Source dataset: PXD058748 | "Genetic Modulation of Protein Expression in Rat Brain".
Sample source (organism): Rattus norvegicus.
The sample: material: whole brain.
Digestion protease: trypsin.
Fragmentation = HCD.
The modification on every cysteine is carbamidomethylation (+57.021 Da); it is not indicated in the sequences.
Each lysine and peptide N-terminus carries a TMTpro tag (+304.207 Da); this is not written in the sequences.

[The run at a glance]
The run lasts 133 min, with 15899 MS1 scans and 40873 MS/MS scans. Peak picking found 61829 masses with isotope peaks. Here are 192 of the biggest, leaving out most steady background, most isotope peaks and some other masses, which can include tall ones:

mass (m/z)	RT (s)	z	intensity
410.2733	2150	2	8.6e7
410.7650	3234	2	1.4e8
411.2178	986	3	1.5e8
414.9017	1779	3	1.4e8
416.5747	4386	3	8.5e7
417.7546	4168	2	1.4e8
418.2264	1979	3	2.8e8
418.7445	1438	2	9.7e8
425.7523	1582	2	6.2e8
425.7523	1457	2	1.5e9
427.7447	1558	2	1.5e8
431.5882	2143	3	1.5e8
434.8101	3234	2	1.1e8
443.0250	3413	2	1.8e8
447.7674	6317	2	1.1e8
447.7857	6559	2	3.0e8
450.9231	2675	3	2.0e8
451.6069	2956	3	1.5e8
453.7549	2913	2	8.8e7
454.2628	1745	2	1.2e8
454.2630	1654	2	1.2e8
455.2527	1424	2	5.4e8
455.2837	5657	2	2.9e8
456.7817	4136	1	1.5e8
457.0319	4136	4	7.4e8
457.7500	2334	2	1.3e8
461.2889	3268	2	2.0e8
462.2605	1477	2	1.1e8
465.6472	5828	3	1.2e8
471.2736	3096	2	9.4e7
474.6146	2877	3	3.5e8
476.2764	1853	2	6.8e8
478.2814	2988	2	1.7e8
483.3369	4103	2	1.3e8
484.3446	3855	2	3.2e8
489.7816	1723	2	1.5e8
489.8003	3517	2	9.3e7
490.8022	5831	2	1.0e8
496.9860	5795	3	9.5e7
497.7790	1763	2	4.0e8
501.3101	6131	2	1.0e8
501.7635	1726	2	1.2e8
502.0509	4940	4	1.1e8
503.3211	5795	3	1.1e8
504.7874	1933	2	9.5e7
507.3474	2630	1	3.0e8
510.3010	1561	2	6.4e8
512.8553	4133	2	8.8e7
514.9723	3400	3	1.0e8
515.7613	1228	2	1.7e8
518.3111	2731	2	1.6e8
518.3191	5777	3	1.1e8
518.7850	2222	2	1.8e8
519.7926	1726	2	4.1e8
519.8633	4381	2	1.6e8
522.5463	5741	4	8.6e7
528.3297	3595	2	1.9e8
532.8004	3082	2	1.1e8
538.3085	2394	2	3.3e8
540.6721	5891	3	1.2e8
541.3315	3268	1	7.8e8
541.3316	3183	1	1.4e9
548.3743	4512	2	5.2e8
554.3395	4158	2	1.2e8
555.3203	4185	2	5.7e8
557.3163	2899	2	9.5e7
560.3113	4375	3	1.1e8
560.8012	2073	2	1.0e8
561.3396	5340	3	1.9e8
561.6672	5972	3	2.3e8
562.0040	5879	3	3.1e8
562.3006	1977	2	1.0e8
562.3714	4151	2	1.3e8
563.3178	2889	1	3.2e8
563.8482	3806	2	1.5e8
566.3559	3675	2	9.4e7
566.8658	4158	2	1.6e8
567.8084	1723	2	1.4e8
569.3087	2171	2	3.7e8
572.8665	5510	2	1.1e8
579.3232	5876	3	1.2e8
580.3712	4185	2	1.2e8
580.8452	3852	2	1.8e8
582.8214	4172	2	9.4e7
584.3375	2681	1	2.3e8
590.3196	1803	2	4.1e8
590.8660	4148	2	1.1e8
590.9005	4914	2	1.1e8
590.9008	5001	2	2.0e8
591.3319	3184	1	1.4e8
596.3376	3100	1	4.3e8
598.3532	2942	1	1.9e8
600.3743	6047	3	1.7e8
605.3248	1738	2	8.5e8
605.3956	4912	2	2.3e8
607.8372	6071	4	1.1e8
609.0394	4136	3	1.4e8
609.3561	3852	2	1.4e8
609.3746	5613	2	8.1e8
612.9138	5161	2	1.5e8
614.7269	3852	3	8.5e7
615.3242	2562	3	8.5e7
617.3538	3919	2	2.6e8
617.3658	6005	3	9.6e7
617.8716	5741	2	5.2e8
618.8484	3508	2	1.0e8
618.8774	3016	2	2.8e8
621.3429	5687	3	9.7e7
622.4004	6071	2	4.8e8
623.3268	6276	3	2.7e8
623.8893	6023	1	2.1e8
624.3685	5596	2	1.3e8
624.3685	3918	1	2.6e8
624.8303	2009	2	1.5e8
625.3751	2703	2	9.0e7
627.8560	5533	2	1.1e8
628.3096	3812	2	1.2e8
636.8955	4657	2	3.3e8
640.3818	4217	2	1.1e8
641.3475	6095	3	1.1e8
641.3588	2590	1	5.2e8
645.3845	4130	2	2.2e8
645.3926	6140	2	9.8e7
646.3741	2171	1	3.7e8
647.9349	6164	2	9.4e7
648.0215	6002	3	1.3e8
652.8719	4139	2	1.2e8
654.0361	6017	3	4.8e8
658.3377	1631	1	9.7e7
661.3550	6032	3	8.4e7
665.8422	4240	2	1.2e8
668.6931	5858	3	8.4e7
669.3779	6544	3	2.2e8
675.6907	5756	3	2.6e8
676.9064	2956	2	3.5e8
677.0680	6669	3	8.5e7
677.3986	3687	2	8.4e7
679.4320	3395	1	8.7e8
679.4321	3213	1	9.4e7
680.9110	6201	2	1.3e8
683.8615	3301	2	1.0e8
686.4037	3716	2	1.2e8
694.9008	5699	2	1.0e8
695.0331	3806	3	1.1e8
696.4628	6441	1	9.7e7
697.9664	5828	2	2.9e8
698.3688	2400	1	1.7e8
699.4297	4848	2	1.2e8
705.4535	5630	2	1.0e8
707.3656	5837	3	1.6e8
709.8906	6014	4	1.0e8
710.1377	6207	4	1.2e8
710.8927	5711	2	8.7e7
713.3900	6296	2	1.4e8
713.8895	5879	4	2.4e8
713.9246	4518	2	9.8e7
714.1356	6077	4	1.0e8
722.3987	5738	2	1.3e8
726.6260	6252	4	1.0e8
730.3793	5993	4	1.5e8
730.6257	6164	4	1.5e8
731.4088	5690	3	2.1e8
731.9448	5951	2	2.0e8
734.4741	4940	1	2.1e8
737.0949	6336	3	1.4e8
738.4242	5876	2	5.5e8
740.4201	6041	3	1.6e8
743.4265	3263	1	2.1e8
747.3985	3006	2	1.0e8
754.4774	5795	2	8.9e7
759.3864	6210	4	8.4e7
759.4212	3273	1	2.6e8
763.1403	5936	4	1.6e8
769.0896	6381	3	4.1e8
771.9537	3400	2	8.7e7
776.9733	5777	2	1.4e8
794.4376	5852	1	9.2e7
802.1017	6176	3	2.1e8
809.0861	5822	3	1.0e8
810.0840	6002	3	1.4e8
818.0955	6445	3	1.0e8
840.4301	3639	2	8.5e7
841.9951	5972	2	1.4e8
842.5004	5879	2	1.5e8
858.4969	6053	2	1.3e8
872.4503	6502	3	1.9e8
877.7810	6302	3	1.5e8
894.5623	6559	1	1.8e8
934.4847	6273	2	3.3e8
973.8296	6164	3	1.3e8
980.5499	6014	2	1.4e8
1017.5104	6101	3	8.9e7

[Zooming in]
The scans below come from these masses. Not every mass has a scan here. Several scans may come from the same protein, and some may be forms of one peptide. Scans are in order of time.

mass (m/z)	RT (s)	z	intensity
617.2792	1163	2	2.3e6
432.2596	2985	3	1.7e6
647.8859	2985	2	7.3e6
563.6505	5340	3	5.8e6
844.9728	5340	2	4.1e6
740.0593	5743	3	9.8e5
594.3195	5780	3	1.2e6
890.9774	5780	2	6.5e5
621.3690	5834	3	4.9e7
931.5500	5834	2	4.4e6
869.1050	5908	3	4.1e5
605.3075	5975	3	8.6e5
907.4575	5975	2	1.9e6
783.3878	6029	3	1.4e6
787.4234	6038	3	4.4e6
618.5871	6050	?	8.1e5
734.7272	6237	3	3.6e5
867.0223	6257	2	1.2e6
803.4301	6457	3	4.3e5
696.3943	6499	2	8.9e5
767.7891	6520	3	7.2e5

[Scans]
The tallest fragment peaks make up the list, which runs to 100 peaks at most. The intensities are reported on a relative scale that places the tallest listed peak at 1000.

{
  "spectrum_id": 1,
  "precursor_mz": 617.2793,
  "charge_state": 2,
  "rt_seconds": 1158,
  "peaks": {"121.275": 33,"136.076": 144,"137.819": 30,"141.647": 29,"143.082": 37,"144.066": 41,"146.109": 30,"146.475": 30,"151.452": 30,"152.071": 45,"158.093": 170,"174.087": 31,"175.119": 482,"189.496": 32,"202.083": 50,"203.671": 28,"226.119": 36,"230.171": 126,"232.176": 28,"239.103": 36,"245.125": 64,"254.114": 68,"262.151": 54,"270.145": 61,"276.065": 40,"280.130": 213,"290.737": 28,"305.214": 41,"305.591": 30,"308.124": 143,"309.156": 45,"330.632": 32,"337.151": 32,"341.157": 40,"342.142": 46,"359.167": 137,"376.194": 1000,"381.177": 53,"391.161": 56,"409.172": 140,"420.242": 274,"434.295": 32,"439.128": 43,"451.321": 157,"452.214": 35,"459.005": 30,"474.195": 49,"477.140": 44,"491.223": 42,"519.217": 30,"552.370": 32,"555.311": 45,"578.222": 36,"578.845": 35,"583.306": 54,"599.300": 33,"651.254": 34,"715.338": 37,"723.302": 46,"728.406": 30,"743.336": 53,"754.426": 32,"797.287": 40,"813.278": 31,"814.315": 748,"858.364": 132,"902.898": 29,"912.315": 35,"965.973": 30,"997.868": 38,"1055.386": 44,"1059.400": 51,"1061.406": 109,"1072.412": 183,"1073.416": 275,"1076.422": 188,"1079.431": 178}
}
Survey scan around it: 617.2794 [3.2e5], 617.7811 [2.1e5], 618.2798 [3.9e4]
Fragment assignments:
175.119,y1+ +R
262.151,y2+ +S
376.194,y3+ +N
491.223,y4+ +D
651.254,y5+ +C
814.315,y6+ +Y
420.242,b1+ +D
583.306,b2+ +Y
743.336,b3+ +C
858.364,b4+ +D
158.093,y1-NH3+
245.125,y2-NH3+
359.167,y3-NH3+
474.195,y4-NH3+
797.287,y6-NH3+
555.311,a2+
715.338,a3+
174.087,internal NS-CO
202.083,internal NS
276.065,internal CD
439.128,internal YCD
477.140,internal CDNS
136.076,Y immonium
305.214,whole tag
Interpretation: DYCDNSR
Reliability: confident

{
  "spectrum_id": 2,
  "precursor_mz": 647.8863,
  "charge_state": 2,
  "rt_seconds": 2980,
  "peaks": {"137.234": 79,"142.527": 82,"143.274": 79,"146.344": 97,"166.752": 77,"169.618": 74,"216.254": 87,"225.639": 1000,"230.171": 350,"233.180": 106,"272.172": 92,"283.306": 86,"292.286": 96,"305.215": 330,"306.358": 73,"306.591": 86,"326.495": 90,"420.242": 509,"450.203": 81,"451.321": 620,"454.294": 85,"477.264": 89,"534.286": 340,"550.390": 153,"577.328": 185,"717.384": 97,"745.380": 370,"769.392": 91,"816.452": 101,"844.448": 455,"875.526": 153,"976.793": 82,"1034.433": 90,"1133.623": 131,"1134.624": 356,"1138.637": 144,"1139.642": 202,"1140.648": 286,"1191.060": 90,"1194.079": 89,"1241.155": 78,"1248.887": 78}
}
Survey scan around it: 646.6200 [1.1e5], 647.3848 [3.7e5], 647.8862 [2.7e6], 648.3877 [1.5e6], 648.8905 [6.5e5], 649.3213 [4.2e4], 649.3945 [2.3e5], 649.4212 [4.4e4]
Fragment assignments:
451.321,y1+ +K
550.390,y2+ +V
875.526,y6+
420.242,b1+ +D
477.264,b2+ +G
534.286,b3+ +G
745.380,b5+ +PN
844.448,b6+ +V
717.384,a5+
816.452,a6+
305.215,whole tag
Interpretation: DGGPNVK
Reliability: probable

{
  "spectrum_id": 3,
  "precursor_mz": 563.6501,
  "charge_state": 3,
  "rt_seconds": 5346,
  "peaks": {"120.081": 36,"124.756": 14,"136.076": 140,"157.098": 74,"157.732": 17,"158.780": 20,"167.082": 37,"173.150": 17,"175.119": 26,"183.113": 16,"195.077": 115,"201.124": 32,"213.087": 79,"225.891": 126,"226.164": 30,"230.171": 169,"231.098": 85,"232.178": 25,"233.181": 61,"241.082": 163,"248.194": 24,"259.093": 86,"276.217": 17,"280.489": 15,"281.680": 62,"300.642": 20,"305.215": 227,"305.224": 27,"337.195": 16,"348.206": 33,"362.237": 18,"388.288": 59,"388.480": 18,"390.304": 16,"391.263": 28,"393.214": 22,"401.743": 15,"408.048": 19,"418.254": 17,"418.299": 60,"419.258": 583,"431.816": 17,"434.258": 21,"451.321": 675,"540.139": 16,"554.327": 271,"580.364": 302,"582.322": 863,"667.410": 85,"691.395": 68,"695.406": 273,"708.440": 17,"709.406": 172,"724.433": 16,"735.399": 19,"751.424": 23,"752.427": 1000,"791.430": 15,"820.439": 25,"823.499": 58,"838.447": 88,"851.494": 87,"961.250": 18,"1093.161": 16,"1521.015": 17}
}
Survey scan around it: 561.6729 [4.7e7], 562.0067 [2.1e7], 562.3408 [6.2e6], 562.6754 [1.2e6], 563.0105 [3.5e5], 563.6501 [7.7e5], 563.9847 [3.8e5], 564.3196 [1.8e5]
Fragment assignments:
451.321,y1+ +K
226.164,y1++
580.364,y2+ +E
709.406,y3+ +E
838.447,y4+ +E
419.258,b1+ +N
582.322,b2+ +Y
695.406,b3+ +L
752.427,b4+ +G
851.494,b5+ +V
281.680,y2-H2O++
691.395,y3-H2O+
820.439,y4-H2O+
735.399,b4-NH3+
391.263,a1+
554.327,a2+
667.410,a3+
724.433,a4+
823.499,a5+
157.098,internal GV
231.098,internal EE-CO
241.082,internal EE-H2O
259.093,internal EE
136.076,Y immonium
305.215,whole tag
Interpretation: NYLGVEEEK
Reliability: confident

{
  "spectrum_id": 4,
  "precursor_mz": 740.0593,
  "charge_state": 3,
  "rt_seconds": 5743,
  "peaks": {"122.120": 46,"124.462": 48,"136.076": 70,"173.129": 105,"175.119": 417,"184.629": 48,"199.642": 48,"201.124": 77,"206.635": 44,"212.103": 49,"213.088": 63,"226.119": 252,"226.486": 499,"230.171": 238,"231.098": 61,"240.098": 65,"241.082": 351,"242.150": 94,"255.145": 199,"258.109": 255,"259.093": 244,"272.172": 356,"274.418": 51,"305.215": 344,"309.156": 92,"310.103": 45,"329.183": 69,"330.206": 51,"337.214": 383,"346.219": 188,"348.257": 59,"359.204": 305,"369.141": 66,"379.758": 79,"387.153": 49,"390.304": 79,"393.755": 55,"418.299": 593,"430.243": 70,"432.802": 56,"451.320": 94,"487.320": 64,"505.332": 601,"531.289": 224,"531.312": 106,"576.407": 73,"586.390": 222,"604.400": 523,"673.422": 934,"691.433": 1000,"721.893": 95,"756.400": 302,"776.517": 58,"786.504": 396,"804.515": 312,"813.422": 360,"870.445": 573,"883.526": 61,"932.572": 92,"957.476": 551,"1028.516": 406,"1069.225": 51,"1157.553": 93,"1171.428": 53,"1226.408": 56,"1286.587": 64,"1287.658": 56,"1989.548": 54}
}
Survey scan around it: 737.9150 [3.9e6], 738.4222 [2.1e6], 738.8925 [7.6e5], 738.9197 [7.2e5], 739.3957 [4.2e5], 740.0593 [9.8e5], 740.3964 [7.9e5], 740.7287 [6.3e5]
Fragment assignments:
175.119,y1+ +R
272.172,y2+ +P
359.204,y3+ +S
430.243,y4+ +A
531.289,y5+ +T
756.400,y7+ +PQ
813.422,y8+ +G
870.445,y9+ +G
957.476,y10+ +S
1028.516,y11+ +A
1157.553,y12+ +E
418.299,b1+ +I
505.332,b2+ +S
604.400,b3+ +V
691.433,b4+ +S
804.515,b5+ +L
932.572,b6+ +Q
255.145,y2-NH3+
487.320,b2-H2O+
586.390,b3-H2O+
673.422,b4-H2O+
786.504,b5-H2O+
390.304,a1+
576.407,a3+
776.517,a5+
173.129,internal SL-CO
201.124,internal SL
212.103,internal GGP
226.119,internal PQ
231.098,internal EE-CO
240.098,internal QE-H2O
241.082,internal EE-H2O
242.150,internal LQ
258.109,internal QE
259.093,internal EE
329.183,internal SLQ
369.141,internal QEE-H2O
387.153,internal QEE
305.215,whole tag
Interpretation: ISVSLQEEASGGPQTASPR
Reliability: confident

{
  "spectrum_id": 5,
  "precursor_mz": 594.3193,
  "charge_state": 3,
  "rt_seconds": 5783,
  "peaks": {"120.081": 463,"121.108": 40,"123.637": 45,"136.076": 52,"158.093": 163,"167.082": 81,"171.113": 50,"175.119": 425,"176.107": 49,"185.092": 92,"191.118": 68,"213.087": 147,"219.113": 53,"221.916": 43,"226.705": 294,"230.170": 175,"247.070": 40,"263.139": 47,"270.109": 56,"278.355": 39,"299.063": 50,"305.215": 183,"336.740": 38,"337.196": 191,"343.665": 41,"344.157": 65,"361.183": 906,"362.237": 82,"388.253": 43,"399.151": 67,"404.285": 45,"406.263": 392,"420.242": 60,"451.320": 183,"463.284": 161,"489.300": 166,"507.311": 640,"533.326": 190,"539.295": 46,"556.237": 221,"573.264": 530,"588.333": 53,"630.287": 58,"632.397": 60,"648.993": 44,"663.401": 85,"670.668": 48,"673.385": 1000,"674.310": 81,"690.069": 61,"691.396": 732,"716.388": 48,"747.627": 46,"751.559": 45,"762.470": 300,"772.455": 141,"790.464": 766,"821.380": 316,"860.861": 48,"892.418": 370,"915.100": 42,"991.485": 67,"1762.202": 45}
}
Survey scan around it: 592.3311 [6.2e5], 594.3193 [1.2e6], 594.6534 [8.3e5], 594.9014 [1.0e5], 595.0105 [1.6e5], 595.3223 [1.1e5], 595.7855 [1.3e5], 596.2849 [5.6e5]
Fragment assignments:
175.119,y1+ +R
361.183,y3+ +GE
573.264,y5+ +PD
674.310,y6+ +T
821.380,y7+ +F
892.418,y8+ +A
991.485,y9+ +V
406.263,b1+ +T
507.311,b2+ +T
691.396,b4+ +PS
790.464,b5+ +V
158.093,y1-NH3+
344.157,y3-NH3+
556.237,y5-NH3+
489.300,b2-H2O+
673.385,b4-H2O+
772.455,b5-H2O+
663.401,a4+
762.470,a5+
167.082,internal PS-H2O
171.113,internal VA
185.092,internal PS
191.118,internal AF-CO
213.087,internal PD
219.113,internal AF
270.109,internal PDG
399.151,internal PDGE
120.081,F immonium
305.215,whole tag
Interpretation: TTPSVVAFTPDGER
Reliability: confident

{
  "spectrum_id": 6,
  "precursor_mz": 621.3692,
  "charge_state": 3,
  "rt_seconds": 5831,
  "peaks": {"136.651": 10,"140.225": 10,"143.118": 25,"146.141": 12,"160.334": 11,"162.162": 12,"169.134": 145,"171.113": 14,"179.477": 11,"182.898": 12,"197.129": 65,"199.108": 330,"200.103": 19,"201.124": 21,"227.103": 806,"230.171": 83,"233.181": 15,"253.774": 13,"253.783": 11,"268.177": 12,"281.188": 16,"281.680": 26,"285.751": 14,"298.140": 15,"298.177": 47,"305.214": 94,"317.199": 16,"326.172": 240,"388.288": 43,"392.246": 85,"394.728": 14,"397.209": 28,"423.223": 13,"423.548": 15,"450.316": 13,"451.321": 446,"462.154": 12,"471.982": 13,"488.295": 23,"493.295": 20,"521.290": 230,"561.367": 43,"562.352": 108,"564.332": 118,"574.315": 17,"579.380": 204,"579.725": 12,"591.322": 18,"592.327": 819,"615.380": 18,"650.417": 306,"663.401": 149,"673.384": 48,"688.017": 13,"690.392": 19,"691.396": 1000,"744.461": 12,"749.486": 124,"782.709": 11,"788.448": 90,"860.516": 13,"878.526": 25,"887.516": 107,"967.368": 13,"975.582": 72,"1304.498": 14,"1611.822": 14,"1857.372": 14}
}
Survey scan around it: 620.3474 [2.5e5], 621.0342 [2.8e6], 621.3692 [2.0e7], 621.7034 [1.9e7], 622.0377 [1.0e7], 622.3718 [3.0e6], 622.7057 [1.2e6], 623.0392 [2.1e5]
Fragment assignments:
451.321,y1+ +K
579.380,y2+ +Q
650.417,y3+ +A
749.486,y4+ +V
878.526,y5+ +E
975.582,y6+ +P
488.295,y6++
392.246,b1+ +S
521.290,b2+ +E
592.327,b3+ +A
691.396,b4+ +V
788.448,b5+ +P
887.516,b6+ +V
561.367,y2-H2O+
562.352,y2-NH3+
281.680,y2-NH3++
317.199,y3-NH3++
860.516,y5-H2O+
574.315,b3-H2O+
673.384,b4-H2O+
493.295,a2+
564.332,a3+
663.401,a4+
143.118,internal AV-CO
169.134,internal VP-CO
171.113,internal AV
197.129,internal VP
199.108,internal PE-CO
200.103,internal AQ
227.103,internal PE
326.172,internal VPE
397.209,internal EAVP
423.223,internal PVPE
305.214,whole tag
Interpretation: SEAVPVPEVAQK
Reliability: confident

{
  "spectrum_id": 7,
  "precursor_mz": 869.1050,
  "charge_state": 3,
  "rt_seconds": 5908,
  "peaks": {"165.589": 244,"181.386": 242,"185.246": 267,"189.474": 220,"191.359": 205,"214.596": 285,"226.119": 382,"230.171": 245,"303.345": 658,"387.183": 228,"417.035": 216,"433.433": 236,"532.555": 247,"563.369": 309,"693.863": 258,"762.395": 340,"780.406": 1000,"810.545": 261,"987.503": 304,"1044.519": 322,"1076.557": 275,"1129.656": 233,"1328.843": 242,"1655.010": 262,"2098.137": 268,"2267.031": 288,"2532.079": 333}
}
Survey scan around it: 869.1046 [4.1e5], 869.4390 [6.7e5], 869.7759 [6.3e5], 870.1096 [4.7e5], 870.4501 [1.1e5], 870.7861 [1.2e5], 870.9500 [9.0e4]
Fragment assignments:
987.503,y11+
1044.519,y12+ +G
780.406,b5+
1076.557,b8+ +PQA
387.183,y9-H2O++
762.395,b5-H2O+
Interpretation: TGSETPQAPMSAVGPVSGGPGGFGR
Reliability: possible

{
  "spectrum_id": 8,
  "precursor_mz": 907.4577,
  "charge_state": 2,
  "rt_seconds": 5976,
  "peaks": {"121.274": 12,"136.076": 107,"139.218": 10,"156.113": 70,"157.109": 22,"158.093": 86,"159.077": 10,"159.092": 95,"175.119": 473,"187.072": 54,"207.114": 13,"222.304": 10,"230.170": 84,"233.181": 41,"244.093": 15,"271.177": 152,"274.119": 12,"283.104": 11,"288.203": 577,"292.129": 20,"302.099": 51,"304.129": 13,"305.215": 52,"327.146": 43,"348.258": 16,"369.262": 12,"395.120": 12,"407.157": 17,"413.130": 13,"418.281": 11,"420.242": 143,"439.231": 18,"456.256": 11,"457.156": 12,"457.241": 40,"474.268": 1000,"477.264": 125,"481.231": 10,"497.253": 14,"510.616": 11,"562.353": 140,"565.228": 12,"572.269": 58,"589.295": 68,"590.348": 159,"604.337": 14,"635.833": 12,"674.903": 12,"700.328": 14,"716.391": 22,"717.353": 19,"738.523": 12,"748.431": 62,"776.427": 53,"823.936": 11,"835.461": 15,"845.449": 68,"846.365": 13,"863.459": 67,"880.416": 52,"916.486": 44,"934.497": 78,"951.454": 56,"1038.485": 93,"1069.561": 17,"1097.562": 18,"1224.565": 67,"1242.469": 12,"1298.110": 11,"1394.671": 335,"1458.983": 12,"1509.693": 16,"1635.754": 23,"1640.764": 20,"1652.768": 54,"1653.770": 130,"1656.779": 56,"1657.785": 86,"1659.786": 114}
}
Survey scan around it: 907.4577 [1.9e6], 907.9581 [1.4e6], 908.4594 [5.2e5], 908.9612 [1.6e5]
Fragment assignments:
175.119,y1+ +R
288.203,y2+ +L
474.268,y4+ +GE
589.295,y5+ +D
717.353,y6+ +Q
880.416,y7+ +Y
951.454,y8+ +A
1038.485,y9+ +S
1224.565,y10+ +W
1394.671,y12+ +GL
420.242,b1+ +D
477.264,b2+ +G
590.348,b3+ +L
776.427,b4+ +W
863.459,b5+ +S
934.497,b6+ +A
1097.562,b7+ +Y
157.109,y1-H2O+
158.093,y1-NH3+
271.177,y2-NH3+
456.256,y4-H2O+
457.241,y4-NH3+
572.269,y5-NH3+
700.328,y6-NH3+
845.449,b5-H2O+
916.486,b6-H2O+
1509.693,b11-NH3+
562.353,a3+
748.431,a4+
835.461,a5+
1069.561,a7+
159.077,internal SA
187.072,internal GE
244.093,internal QD
274.119,internal WS
292.129,internal YQ
302.099,internal DGE
407.157,internal YQD
136.076,Y immonium
159.092,W immonium
305.215,whole tag
Interpretation: DGLWSAYQDGELR
Reliability: confident

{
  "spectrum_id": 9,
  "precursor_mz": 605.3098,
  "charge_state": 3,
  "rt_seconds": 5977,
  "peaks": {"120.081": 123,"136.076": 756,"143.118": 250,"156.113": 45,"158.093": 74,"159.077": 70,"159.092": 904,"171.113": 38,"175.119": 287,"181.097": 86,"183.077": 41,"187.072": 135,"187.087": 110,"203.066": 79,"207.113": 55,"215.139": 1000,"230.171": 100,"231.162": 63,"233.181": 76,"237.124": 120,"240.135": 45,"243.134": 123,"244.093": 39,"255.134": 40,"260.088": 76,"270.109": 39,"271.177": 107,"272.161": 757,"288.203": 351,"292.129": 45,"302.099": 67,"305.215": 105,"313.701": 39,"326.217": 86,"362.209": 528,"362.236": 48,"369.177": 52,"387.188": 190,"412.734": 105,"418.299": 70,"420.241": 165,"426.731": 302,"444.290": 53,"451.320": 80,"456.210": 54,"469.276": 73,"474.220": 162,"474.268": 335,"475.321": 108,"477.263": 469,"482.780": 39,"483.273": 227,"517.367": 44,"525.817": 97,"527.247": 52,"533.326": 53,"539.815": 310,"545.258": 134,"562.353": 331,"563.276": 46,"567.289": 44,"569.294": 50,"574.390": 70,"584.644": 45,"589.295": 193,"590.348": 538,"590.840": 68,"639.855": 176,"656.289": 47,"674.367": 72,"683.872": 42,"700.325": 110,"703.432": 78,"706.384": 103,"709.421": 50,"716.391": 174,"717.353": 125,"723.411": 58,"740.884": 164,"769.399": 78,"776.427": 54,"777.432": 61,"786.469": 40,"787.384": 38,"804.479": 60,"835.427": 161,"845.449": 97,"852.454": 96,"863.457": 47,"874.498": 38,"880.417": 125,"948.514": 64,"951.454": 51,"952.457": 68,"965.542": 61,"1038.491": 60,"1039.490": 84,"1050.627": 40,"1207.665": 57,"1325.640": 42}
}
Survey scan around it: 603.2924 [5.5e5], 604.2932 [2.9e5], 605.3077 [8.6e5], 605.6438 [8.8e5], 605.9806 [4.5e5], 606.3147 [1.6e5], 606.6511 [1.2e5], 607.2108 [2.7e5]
The same neutral mass as scan 8, at another charge and at about the same time. Recurring here: scan 8's y1+, y2+, y4+, y5+, y6+, y7+, y8+ and y9+.
Fragment assignments:
175.119,y1+ +R
288.203,y2+ +L
474.268,y4+ +GE
589.295,y5+ +D
717.353,y6+ +Q
880.417,y7+ +Y
951.454,y8+ +A
1038.491,y9+ +S
420.241,b1+ +D
477.263,b2+ +G
590.348,b3+ +L
776.427,b4+ +W
863.457,b5+ +S
158.093,y1-NH3+
271.177,y2-NH3+
700.325,y6-NH3+
845.449,b5-H2O+
562.353,a3+
302.099,internal DGE
136.076,Y immonium
159.092,W immonium
305.215,whole tag
Interpretation: DGLWSAYQDGELR
Reliability: confident

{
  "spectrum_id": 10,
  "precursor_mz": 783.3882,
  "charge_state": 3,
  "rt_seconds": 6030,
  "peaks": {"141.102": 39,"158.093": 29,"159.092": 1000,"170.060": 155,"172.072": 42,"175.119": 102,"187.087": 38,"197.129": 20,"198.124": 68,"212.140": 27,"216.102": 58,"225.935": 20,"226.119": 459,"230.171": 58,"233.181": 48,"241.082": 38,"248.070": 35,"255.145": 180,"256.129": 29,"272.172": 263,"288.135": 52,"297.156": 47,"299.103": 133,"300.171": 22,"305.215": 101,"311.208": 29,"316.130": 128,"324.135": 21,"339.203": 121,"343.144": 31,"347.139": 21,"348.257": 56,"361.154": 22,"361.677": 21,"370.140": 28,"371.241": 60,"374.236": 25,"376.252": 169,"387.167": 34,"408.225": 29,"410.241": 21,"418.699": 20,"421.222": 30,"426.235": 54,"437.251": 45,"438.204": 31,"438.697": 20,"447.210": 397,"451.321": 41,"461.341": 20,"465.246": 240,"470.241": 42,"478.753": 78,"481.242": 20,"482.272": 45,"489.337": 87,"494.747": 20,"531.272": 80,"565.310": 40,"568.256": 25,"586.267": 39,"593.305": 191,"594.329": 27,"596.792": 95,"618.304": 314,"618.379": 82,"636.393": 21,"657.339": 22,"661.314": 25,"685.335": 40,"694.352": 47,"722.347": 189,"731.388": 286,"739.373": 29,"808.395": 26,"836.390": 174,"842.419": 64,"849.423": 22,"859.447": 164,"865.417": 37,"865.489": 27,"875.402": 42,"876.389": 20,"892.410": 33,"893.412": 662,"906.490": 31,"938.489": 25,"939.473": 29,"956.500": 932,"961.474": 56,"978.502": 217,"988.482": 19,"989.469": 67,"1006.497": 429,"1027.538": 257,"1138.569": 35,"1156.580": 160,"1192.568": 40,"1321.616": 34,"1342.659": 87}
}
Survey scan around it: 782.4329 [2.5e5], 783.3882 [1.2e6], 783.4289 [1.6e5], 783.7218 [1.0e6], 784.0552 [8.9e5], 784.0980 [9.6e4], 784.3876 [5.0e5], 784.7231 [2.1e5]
Fragment assignments:
175.119,y1+ +R
272.172,y2+ +P
371.241,y3+ +V
531.272,y4+ +C
618.304,y5+ +S
731.388,y6+ +I
859.447,y7+ +Q
956.500,y8+ +P
478.753,y8++
1027.538,y9+ +A
1156.580,y10+ +E
1342.659,y11+ +W
465.246,b1+ +C
593.305,b2+ +Q
722.347,b3+ +E
836.390,b4+ +N
893.412,b5+ +G
1006.497,b6+ +L
1192.568,b7+ +W
1321.616,b8+ +E
158.093,y1-NH3+
255.145,y2-NH3+
842.419,y7-NH3+
421.222,y7-H2O++
938.489,y8-H2O+
939.473,y8-NH3+
470.241,y8-NH3++
1138.569,y10-H2O+
875.402,b5-H2O+
876.389,b5-NH3+
988.482,b6-H2O+
989.469,b6-NH3+
437.251,a1+
565.310,a2+
694.352,a3+
808.395,a4+
865.417,a5+
978.502,a6+
172.072,internal NG
197.129,internal VP
198.124,internal PQ-CO
226.119,internal PQ
248.070,internal SC
288.135,internal WE-CO
297.156,internal APQ
300.171,internal LW
316.130,internal WE
339.203,internal PQI
343.144,internal ISC-H2O
347.139,internal SCV
361.154,internal ISC
387.167,internal WEA
410.241,internal APQI
426.235,internal PQIS
586.267,internal PQISC
685.335,internal PQISCV
159.092,W immonium
305.215,whole tag
Interpretation: CQENGLWEAPQISCVPR
Reliability: confident

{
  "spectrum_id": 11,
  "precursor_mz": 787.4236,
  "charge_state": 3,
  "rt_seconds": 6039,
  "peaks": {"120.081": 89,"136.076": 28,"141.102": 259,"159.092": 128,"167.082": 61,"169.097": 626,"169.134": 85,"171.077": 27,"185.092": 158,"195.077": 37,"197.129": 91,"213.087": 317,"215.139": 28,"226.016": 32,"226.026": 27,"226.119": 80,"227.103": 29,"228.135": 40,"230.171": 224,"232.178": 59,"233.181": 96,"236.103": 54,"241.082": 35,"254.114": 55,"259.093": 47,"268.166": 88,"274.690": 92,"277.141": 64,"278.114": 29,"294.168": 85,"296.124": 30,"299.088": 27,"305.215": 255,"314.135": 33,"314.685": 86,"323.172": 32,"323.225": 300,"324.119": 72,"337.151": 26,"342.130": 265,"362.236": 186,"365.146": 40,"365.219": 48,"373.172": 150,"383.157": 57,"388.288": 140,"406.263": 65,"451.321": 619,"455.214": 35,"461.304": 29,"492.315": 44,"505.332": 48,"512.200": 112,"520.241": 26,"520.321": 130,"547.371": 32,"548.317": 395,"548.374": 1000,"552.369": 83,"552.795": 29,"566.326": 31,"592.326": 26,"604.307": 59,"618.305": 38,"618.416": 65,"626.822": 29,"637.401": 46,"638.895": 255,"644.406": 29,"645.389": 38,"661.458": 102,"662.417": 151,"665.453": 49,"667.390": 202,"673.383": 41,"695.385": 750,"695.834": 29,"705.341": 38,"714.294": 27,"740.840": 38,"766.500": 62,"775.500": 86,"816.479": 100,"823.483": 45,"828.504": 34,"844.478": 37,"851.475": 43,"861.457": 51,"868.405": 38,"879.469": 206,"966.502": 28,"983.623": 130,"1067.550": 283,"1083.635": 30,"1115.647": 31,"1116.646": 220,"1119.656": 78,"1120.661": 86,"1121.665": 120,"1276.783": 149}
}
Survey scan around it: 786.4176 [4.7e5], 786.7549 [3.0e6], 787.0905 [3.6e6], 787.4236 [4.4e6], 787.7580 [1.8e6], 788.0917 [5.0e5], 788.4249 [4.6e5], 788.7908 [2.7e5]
Fragment assignments:
451.321,y1+ +K
548.374,y2+ +P
274.690,y2++
662.417,y3+ +N
775.500,y4+ +L
362.236,b1+ +G
548.317,b2+ +W
695.385,b3+ +F
879.469,b5+ +PS
966.502,b6+ +S
644.406,y3-H2O+
645.389,y3-NH3+
861.457,b5-H2O+
520.321,a2+
667.390,a3+
851.475,a5+
120.081,F immonium
159.092,W immonium
305.215,whole tag
Interpretation: GWFPSSM[Oxidation]TEEILNPK
Reliability: confident

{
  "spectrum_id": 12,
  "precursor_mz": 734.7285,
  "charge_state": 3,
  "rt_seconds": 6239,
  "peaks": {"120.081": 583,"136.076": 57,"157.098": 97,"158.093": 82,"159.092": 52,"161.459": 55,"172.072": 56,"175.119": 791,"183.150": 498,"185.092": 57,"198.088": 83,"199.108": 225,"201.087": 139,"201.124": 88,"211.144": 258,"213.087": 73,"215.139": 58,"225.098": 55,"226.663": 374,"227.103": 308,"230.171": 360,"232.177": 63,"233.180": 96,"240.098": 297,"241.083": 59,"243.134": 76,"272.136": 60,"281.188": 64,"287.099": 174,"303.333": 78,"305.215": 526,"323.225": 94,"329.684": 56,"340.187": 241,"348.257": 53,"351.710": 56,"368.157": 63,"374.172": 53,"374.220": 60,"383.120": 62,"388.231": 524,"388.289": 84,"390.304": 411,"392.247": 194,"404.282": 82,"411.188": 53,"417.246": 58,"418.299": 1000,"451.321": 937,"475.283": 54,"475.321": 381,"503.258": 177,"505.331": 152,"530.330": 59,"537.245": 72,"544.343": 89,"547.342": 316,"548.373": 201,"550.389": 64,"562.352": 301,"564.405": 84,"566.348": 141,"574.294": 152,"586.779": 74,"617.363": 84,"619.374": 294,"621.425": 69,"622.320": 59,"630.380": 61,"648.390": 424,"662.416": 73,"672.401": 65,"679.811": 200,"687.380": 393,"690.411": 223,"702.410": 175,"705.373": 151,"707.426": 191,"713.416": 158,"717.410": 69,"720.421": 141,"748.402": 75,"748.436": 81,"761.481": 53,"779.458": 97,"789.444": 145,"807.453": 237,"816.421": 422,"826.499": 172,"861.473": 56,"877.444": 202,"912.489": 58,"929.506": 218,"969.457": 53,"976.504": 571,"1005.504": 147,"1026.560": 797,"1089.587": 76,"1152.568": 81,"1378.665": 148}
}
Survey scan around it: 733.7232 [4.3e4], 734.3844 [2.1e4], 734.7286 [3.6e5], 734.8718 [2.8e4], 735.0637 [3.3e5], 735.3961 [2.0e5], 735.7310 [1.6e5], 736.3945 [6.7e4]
Fragment assignments:
175.119,y1+ +R
388.231,y3+ +VN
503.258,y4+ +D
574.294,y5+ +A
687.380,y6+ +L
816.421,y7+ +E
929.506,y8+ +L
1026.560,y9+ +P
418.299,b1+ +L
475.321,b2+ +G
562.352,b3+ +S
690.411,b4+ +Q
861.473,b7+ +GGG
976.504,b8+ +D
1089.587,b9+ +L
158.093,y1-NH3+
272.136,y2-NH3+
544.343,b3-H2O+
672.401,b4-H2O+
390.304,a1+
662.416,a4+
172.072,internal GGG
287.099,internal GGGD
340.187,internal PLE
305.215,whole tag
Interpretation: LGSQGGGDLSPLELADVNR
Reliability: confident

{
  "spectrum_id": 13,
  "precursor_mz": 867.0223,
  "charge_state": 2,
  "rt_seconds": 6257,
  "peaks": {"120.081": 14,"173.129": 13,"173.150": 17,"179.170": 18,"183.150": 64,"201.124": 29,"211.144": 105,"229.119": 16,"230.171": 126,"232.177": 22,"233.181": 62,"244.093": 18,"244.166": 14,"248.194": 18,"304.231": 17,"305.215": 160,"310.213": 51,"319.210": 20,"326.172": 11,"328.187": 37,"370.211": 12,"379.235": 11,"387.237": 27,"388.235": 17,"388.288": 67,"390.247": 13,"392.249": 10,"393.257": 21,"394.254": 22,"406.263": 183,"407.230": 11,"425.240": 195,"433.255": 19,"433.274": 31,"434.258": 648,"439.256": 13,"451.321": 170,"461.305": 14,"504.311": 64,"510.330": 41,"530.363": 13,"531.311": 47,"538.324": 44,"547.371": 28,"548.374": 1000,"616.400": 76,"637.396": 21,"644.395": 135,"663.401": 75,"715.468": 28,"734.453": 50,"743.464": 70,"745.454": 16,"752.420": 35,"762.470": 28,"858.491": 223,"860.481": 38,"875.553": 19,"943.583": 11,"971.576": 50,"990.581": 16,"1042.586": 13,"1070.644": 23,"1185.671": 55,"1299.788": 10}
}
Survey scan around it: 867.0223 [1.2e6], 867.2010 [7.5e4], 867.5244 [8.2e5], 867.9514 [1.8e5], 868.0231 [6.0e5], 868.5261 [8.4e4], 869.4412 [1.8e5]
Fragment assignments:
451.321,y1+ +K
548.374,y2+ +P
663.401,y3+ +D
762.470,y4+ +V
875.553,y5+ +I
990.581,y6+ +D
1299.788,y9+ +PLV
434.258,b1+ +E
531.311,b2+ +P
644.395,b3+ +L
743.464,b4+ +V
858.491,b5+ +D
971.576,b6+ +I
1070.644,b7+ +V
1185.671,b8+ +D
530.363,y2-H2O+
406.263,a1+
616.400,a3+
715.468,a4+
943.583,a6+
183.150,internal PL-CO
201.124,internal DI-CO
211.144,internal PL
229.119,internal DI
310.213,internal PLV
328.187,internal LVD
425.240,internal PLVD
538.324,internal PLVDI
637.396,internal PLVDIV
305.215,whole tag
Interpretation: EPLVDIVDPK
Reliability: confident

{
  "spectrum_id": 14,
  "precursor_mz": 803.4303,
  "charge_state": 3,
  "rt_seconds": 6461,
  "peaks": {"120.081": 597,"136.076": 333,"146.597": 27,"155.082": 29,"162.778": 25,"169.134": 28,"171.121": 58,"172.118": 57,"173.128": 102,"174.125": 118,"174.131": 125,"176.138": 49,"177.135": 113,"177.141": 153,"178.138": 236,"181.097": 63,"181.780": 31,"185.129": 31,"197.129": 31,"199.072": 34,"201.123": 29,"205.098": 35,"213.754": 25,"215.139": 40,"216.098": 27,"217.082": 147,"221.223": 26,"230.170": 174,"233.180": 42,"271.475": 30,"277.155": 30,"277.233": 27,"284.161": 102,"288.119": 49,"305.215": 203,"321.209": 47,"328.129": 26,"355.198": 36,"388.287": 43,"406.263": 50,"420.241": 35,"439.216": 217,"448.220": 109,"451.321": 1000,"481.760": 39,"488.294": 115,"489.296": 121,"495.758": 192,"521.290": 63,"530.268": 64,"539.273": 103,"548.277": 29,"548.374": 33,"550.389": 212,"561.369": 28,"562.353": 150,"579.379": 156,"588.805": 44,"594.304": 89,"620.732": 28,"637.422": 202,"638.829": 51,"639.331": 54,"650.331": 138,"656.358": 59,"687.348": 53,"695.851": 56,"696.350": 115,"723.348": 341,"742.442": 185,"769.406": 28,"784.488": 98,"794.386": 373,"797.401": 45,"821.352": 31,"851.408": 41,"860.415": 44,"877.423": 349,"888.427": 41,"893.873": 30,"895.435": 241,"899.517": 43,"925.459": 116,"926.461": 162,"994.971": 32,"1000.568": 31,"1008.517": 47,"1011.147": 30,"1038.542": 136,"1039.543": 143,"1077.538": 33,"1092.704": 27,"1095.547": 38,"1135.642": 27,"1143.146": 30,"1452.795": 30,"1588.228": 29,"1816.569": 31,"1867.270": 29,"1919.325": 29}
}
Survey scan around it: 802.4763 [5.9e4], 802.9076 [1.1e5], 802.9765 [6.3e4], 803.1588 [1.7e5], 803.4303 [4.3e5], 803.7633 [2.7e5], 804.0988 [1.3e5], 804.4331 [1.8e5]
Fragment assignments:
451.321,y1+ +K
550.389,y2+ +V
637.422,y3+ +S
784.488,y4+ +F
899.517,y5+ +D
1000.568,y6+ +T
420.241,b1+ +D
594.304,b3+ +SS
723.348,b4+ +E
794.386,b5+ +A
895.435,b6+ +T
1008.517,b7+ +L
1095.547,b8+ +S
877.423,b6-H2O+
1077.538,b8-H2O+
288.119,internal SEA
120.081,F immonium
305.215,whole tag
Interpretation: DSSEATLSEALTDFSVK
Reliability: confident

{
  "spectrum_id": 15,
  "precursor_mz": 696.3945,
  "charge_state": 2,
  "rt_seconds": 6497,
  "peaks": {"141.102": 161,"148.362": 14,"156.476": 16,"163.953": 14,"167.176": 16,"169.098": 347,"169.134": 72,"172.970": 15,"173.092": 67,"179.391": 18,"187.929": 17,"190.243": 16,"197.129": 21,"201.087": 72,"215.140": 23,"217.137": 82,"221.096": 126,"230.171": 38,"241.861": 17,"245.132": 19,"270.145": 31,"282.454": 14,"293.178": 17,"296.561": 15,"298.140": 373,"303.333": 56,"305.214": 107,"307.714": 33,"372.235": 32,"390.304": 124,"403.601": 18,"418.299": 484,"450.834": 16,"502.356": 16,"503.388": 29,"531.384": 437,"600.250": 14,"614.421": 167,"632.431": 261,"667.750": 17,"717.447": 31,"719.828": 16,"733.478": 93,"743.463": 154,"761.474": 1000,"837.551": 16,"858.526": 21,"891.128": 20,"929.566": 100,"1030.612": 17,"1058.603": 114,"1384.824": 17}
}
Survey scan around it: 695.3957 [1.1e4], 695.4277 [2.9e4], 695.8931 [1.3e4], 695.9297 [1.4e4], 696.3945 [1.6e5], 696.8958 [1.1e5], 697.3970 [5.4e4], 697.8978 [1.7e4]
Fragment assignments:
221.096,y2+ +MA
418.299,b1+ +L
531.384,b2+ +I
632.431,b3+ +T
761.474,b4+ +E
858.526,b5+ +P
929.566,b6+ +A
1058.603,b7+ +E
614.421,b3-H2O+
743.463,b4-H2O+
390.304,a1+
503.388,a2+
733.478,a4+
1030.612,a7+
141.102,internal PA-CO
169.098,internal PA
173.092,internal AE-CO
197.129,internal IT-H2O
201.087,internal AE
215.140,internal IT
217.137,internal IM-CO
245.132,internal IM
298.140,internal EPA
305.214,whole tag
Interpretation: LITEPAEIMA
Reliability: confident

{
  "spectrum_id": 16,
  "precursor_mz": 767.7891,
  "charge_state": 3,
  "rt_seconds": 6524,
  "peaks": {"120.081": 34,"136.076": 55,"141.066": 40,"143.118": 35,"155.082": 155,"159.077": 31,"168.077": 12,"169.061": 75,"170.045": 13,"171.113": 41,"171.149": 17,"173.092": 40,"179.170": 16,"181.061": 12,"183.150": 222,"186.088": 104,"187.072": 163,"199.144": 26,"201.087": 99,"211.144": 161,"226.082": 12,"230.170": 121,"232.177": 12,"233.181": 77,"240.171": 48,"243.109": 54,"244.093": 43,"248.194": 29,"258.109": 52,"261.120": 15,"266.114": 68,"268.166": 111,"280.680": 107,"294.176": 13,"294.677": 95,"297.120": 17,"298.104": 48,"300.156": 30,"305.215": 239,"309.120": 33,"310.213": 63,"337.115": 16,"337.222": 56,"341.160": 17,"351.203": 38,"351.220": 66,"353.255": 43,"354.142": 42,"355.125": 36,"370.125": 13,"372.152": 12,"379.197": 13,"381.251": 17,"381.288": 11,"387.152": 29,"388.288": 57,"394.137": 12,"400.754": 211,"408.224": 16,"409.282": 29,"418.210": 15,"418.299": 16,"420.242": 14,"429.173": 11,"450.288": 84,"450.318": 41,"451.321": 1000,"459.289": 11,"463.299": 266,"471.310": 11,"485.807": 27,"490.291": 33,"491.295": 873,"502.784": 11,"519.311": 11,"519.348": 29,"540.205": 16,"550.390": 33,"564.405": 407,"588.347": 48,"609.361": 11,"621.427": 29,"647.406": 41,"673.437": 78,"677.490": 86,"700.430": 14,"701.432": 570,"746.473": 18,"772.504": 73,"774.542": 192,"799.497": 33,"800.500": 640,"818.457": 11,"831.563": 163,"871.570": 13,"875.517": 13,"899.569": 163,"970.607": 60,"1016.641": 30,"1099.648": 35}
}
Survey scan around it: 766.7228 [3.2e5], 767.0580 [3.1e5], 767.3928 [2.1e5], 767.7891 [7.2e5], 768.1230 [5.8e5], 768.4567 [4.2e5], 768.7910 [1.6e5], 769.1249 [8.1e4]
Fragment assignments:
451.321,y1+ +K
564.405,y2+ +I
677.490,y3+ +L
774.542,y4+ +P
831.563,y5+ +G
1016.641,y7+ +GQ
491.295,b1+ +W
588.347,b2+ +P
701.432,b3+ +I
800.500,b4+ +V
899.569,b5+ +V
970.607,b6+ +A
1099.648,b7+ +E
463.299,a1+
673.437,a3+
772.504,a4+
871.570,a5+
143.118,internal VA-CO
155.082,internal GP
159.077,internal EG-CO
169.061,internal EG-H2O
171.113,internal VA
171.149,internal VV-CO
173.092,internal AE-CO
183.150,internal PI-CO
186.088,internal GQ
187.072,internal EG
199.144,internal VV
201.087,internal AE
211.144,internal PI
226.082,internal GEG-H2O
243.109,internal GQG
244.093,internal GEG
258.109,internal AEG
268.166,internal GPL
300.156,internal VAE
310.213,internal PIV
372.152,internal GEGQ
381.251,internal GPLI
387.152,internal AEGE
409.282,internal PIVV
609.361,internal PIVVAE
305.215,whole tag
Interpretation: WPIVVAEGEGQGPLIK
Reliability: confident

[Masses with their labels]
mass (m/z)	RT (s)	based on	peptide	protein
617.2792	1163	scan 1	DYCDNSR	Nos1
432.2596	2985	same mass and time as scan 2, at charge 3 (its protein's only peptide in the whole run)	DGGPNVK	Smarcc2 (rests on one peptide)
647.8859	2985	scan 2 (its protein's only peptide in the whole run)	DGGPNVK	Smarcc2 (rests on one peptide)
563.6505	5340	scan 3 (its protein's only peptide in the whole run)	NYLGVEEEK	Slc39a10 (rests on one peptide)
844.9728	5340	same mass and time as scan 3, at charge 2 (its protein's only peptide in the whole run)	NYLGVEEEK	Slc39a10 (rests on one peptide)
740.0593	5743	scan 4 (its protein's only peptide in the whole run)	ISVSLQEEASGGPQTASPR	Pnpla6 (rests on one peptide)
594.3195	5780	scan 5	TTPSVVAFTPDGER	Hspa9
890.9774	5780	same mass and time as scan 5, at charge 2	TTPSVVAFTPDGER	Hspa9
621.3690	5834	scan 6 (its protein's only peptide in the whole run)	SEAVPVPEVAQK	Ppp1r9a (rests on one peptide)
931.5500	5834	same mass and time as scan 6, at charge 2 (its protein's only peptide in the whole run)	SEAVPVPEVAQK	Ppp1r9a (rests on one peptide)
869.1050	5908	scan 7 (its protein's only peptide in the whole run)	TGSETPQAPMSAVGPVSGGPGGFGR (uncertain)	Pspc1, if the peptide is right (rests on one peptide)
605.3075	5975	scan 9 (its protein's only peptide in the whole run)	DGLWSAYQDGELR	Nptxr (rests on one peptide)
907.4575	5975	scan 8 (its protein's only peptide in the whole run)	DGLWSAYQDGELR	Nptxr (rests on one peptide)
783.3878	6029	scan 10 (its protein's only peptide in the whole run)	CQENGLWEAPQISCVPR	Bcan (rests on one peptide)
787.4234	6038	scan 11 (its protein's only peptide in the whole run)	GWFPSSM[Oxidation]TEEILNPK	Ngef (rests on one peptide)
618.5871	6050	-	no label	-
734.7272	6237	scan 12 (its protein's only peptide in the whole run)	LGSQGGGDLSPLELADVNR	Fam234b (rests on one peptide)
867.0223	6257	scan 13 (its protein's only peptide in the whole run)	EPLVDIVDPK	Prmt8 (rests on one peptide)
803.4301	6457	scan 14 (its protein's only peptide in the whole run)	DSSEATLSEALTDFSVK	Serping1 (rests on one peptide)
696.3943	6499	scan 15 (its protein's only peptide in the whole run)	LITEPAEIMA	Cap2 (rests on one peptide)
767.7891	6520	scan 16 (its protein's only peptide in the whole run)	WPIVVAEGEGQGPLIK	Tmem132b (rests on one peptide)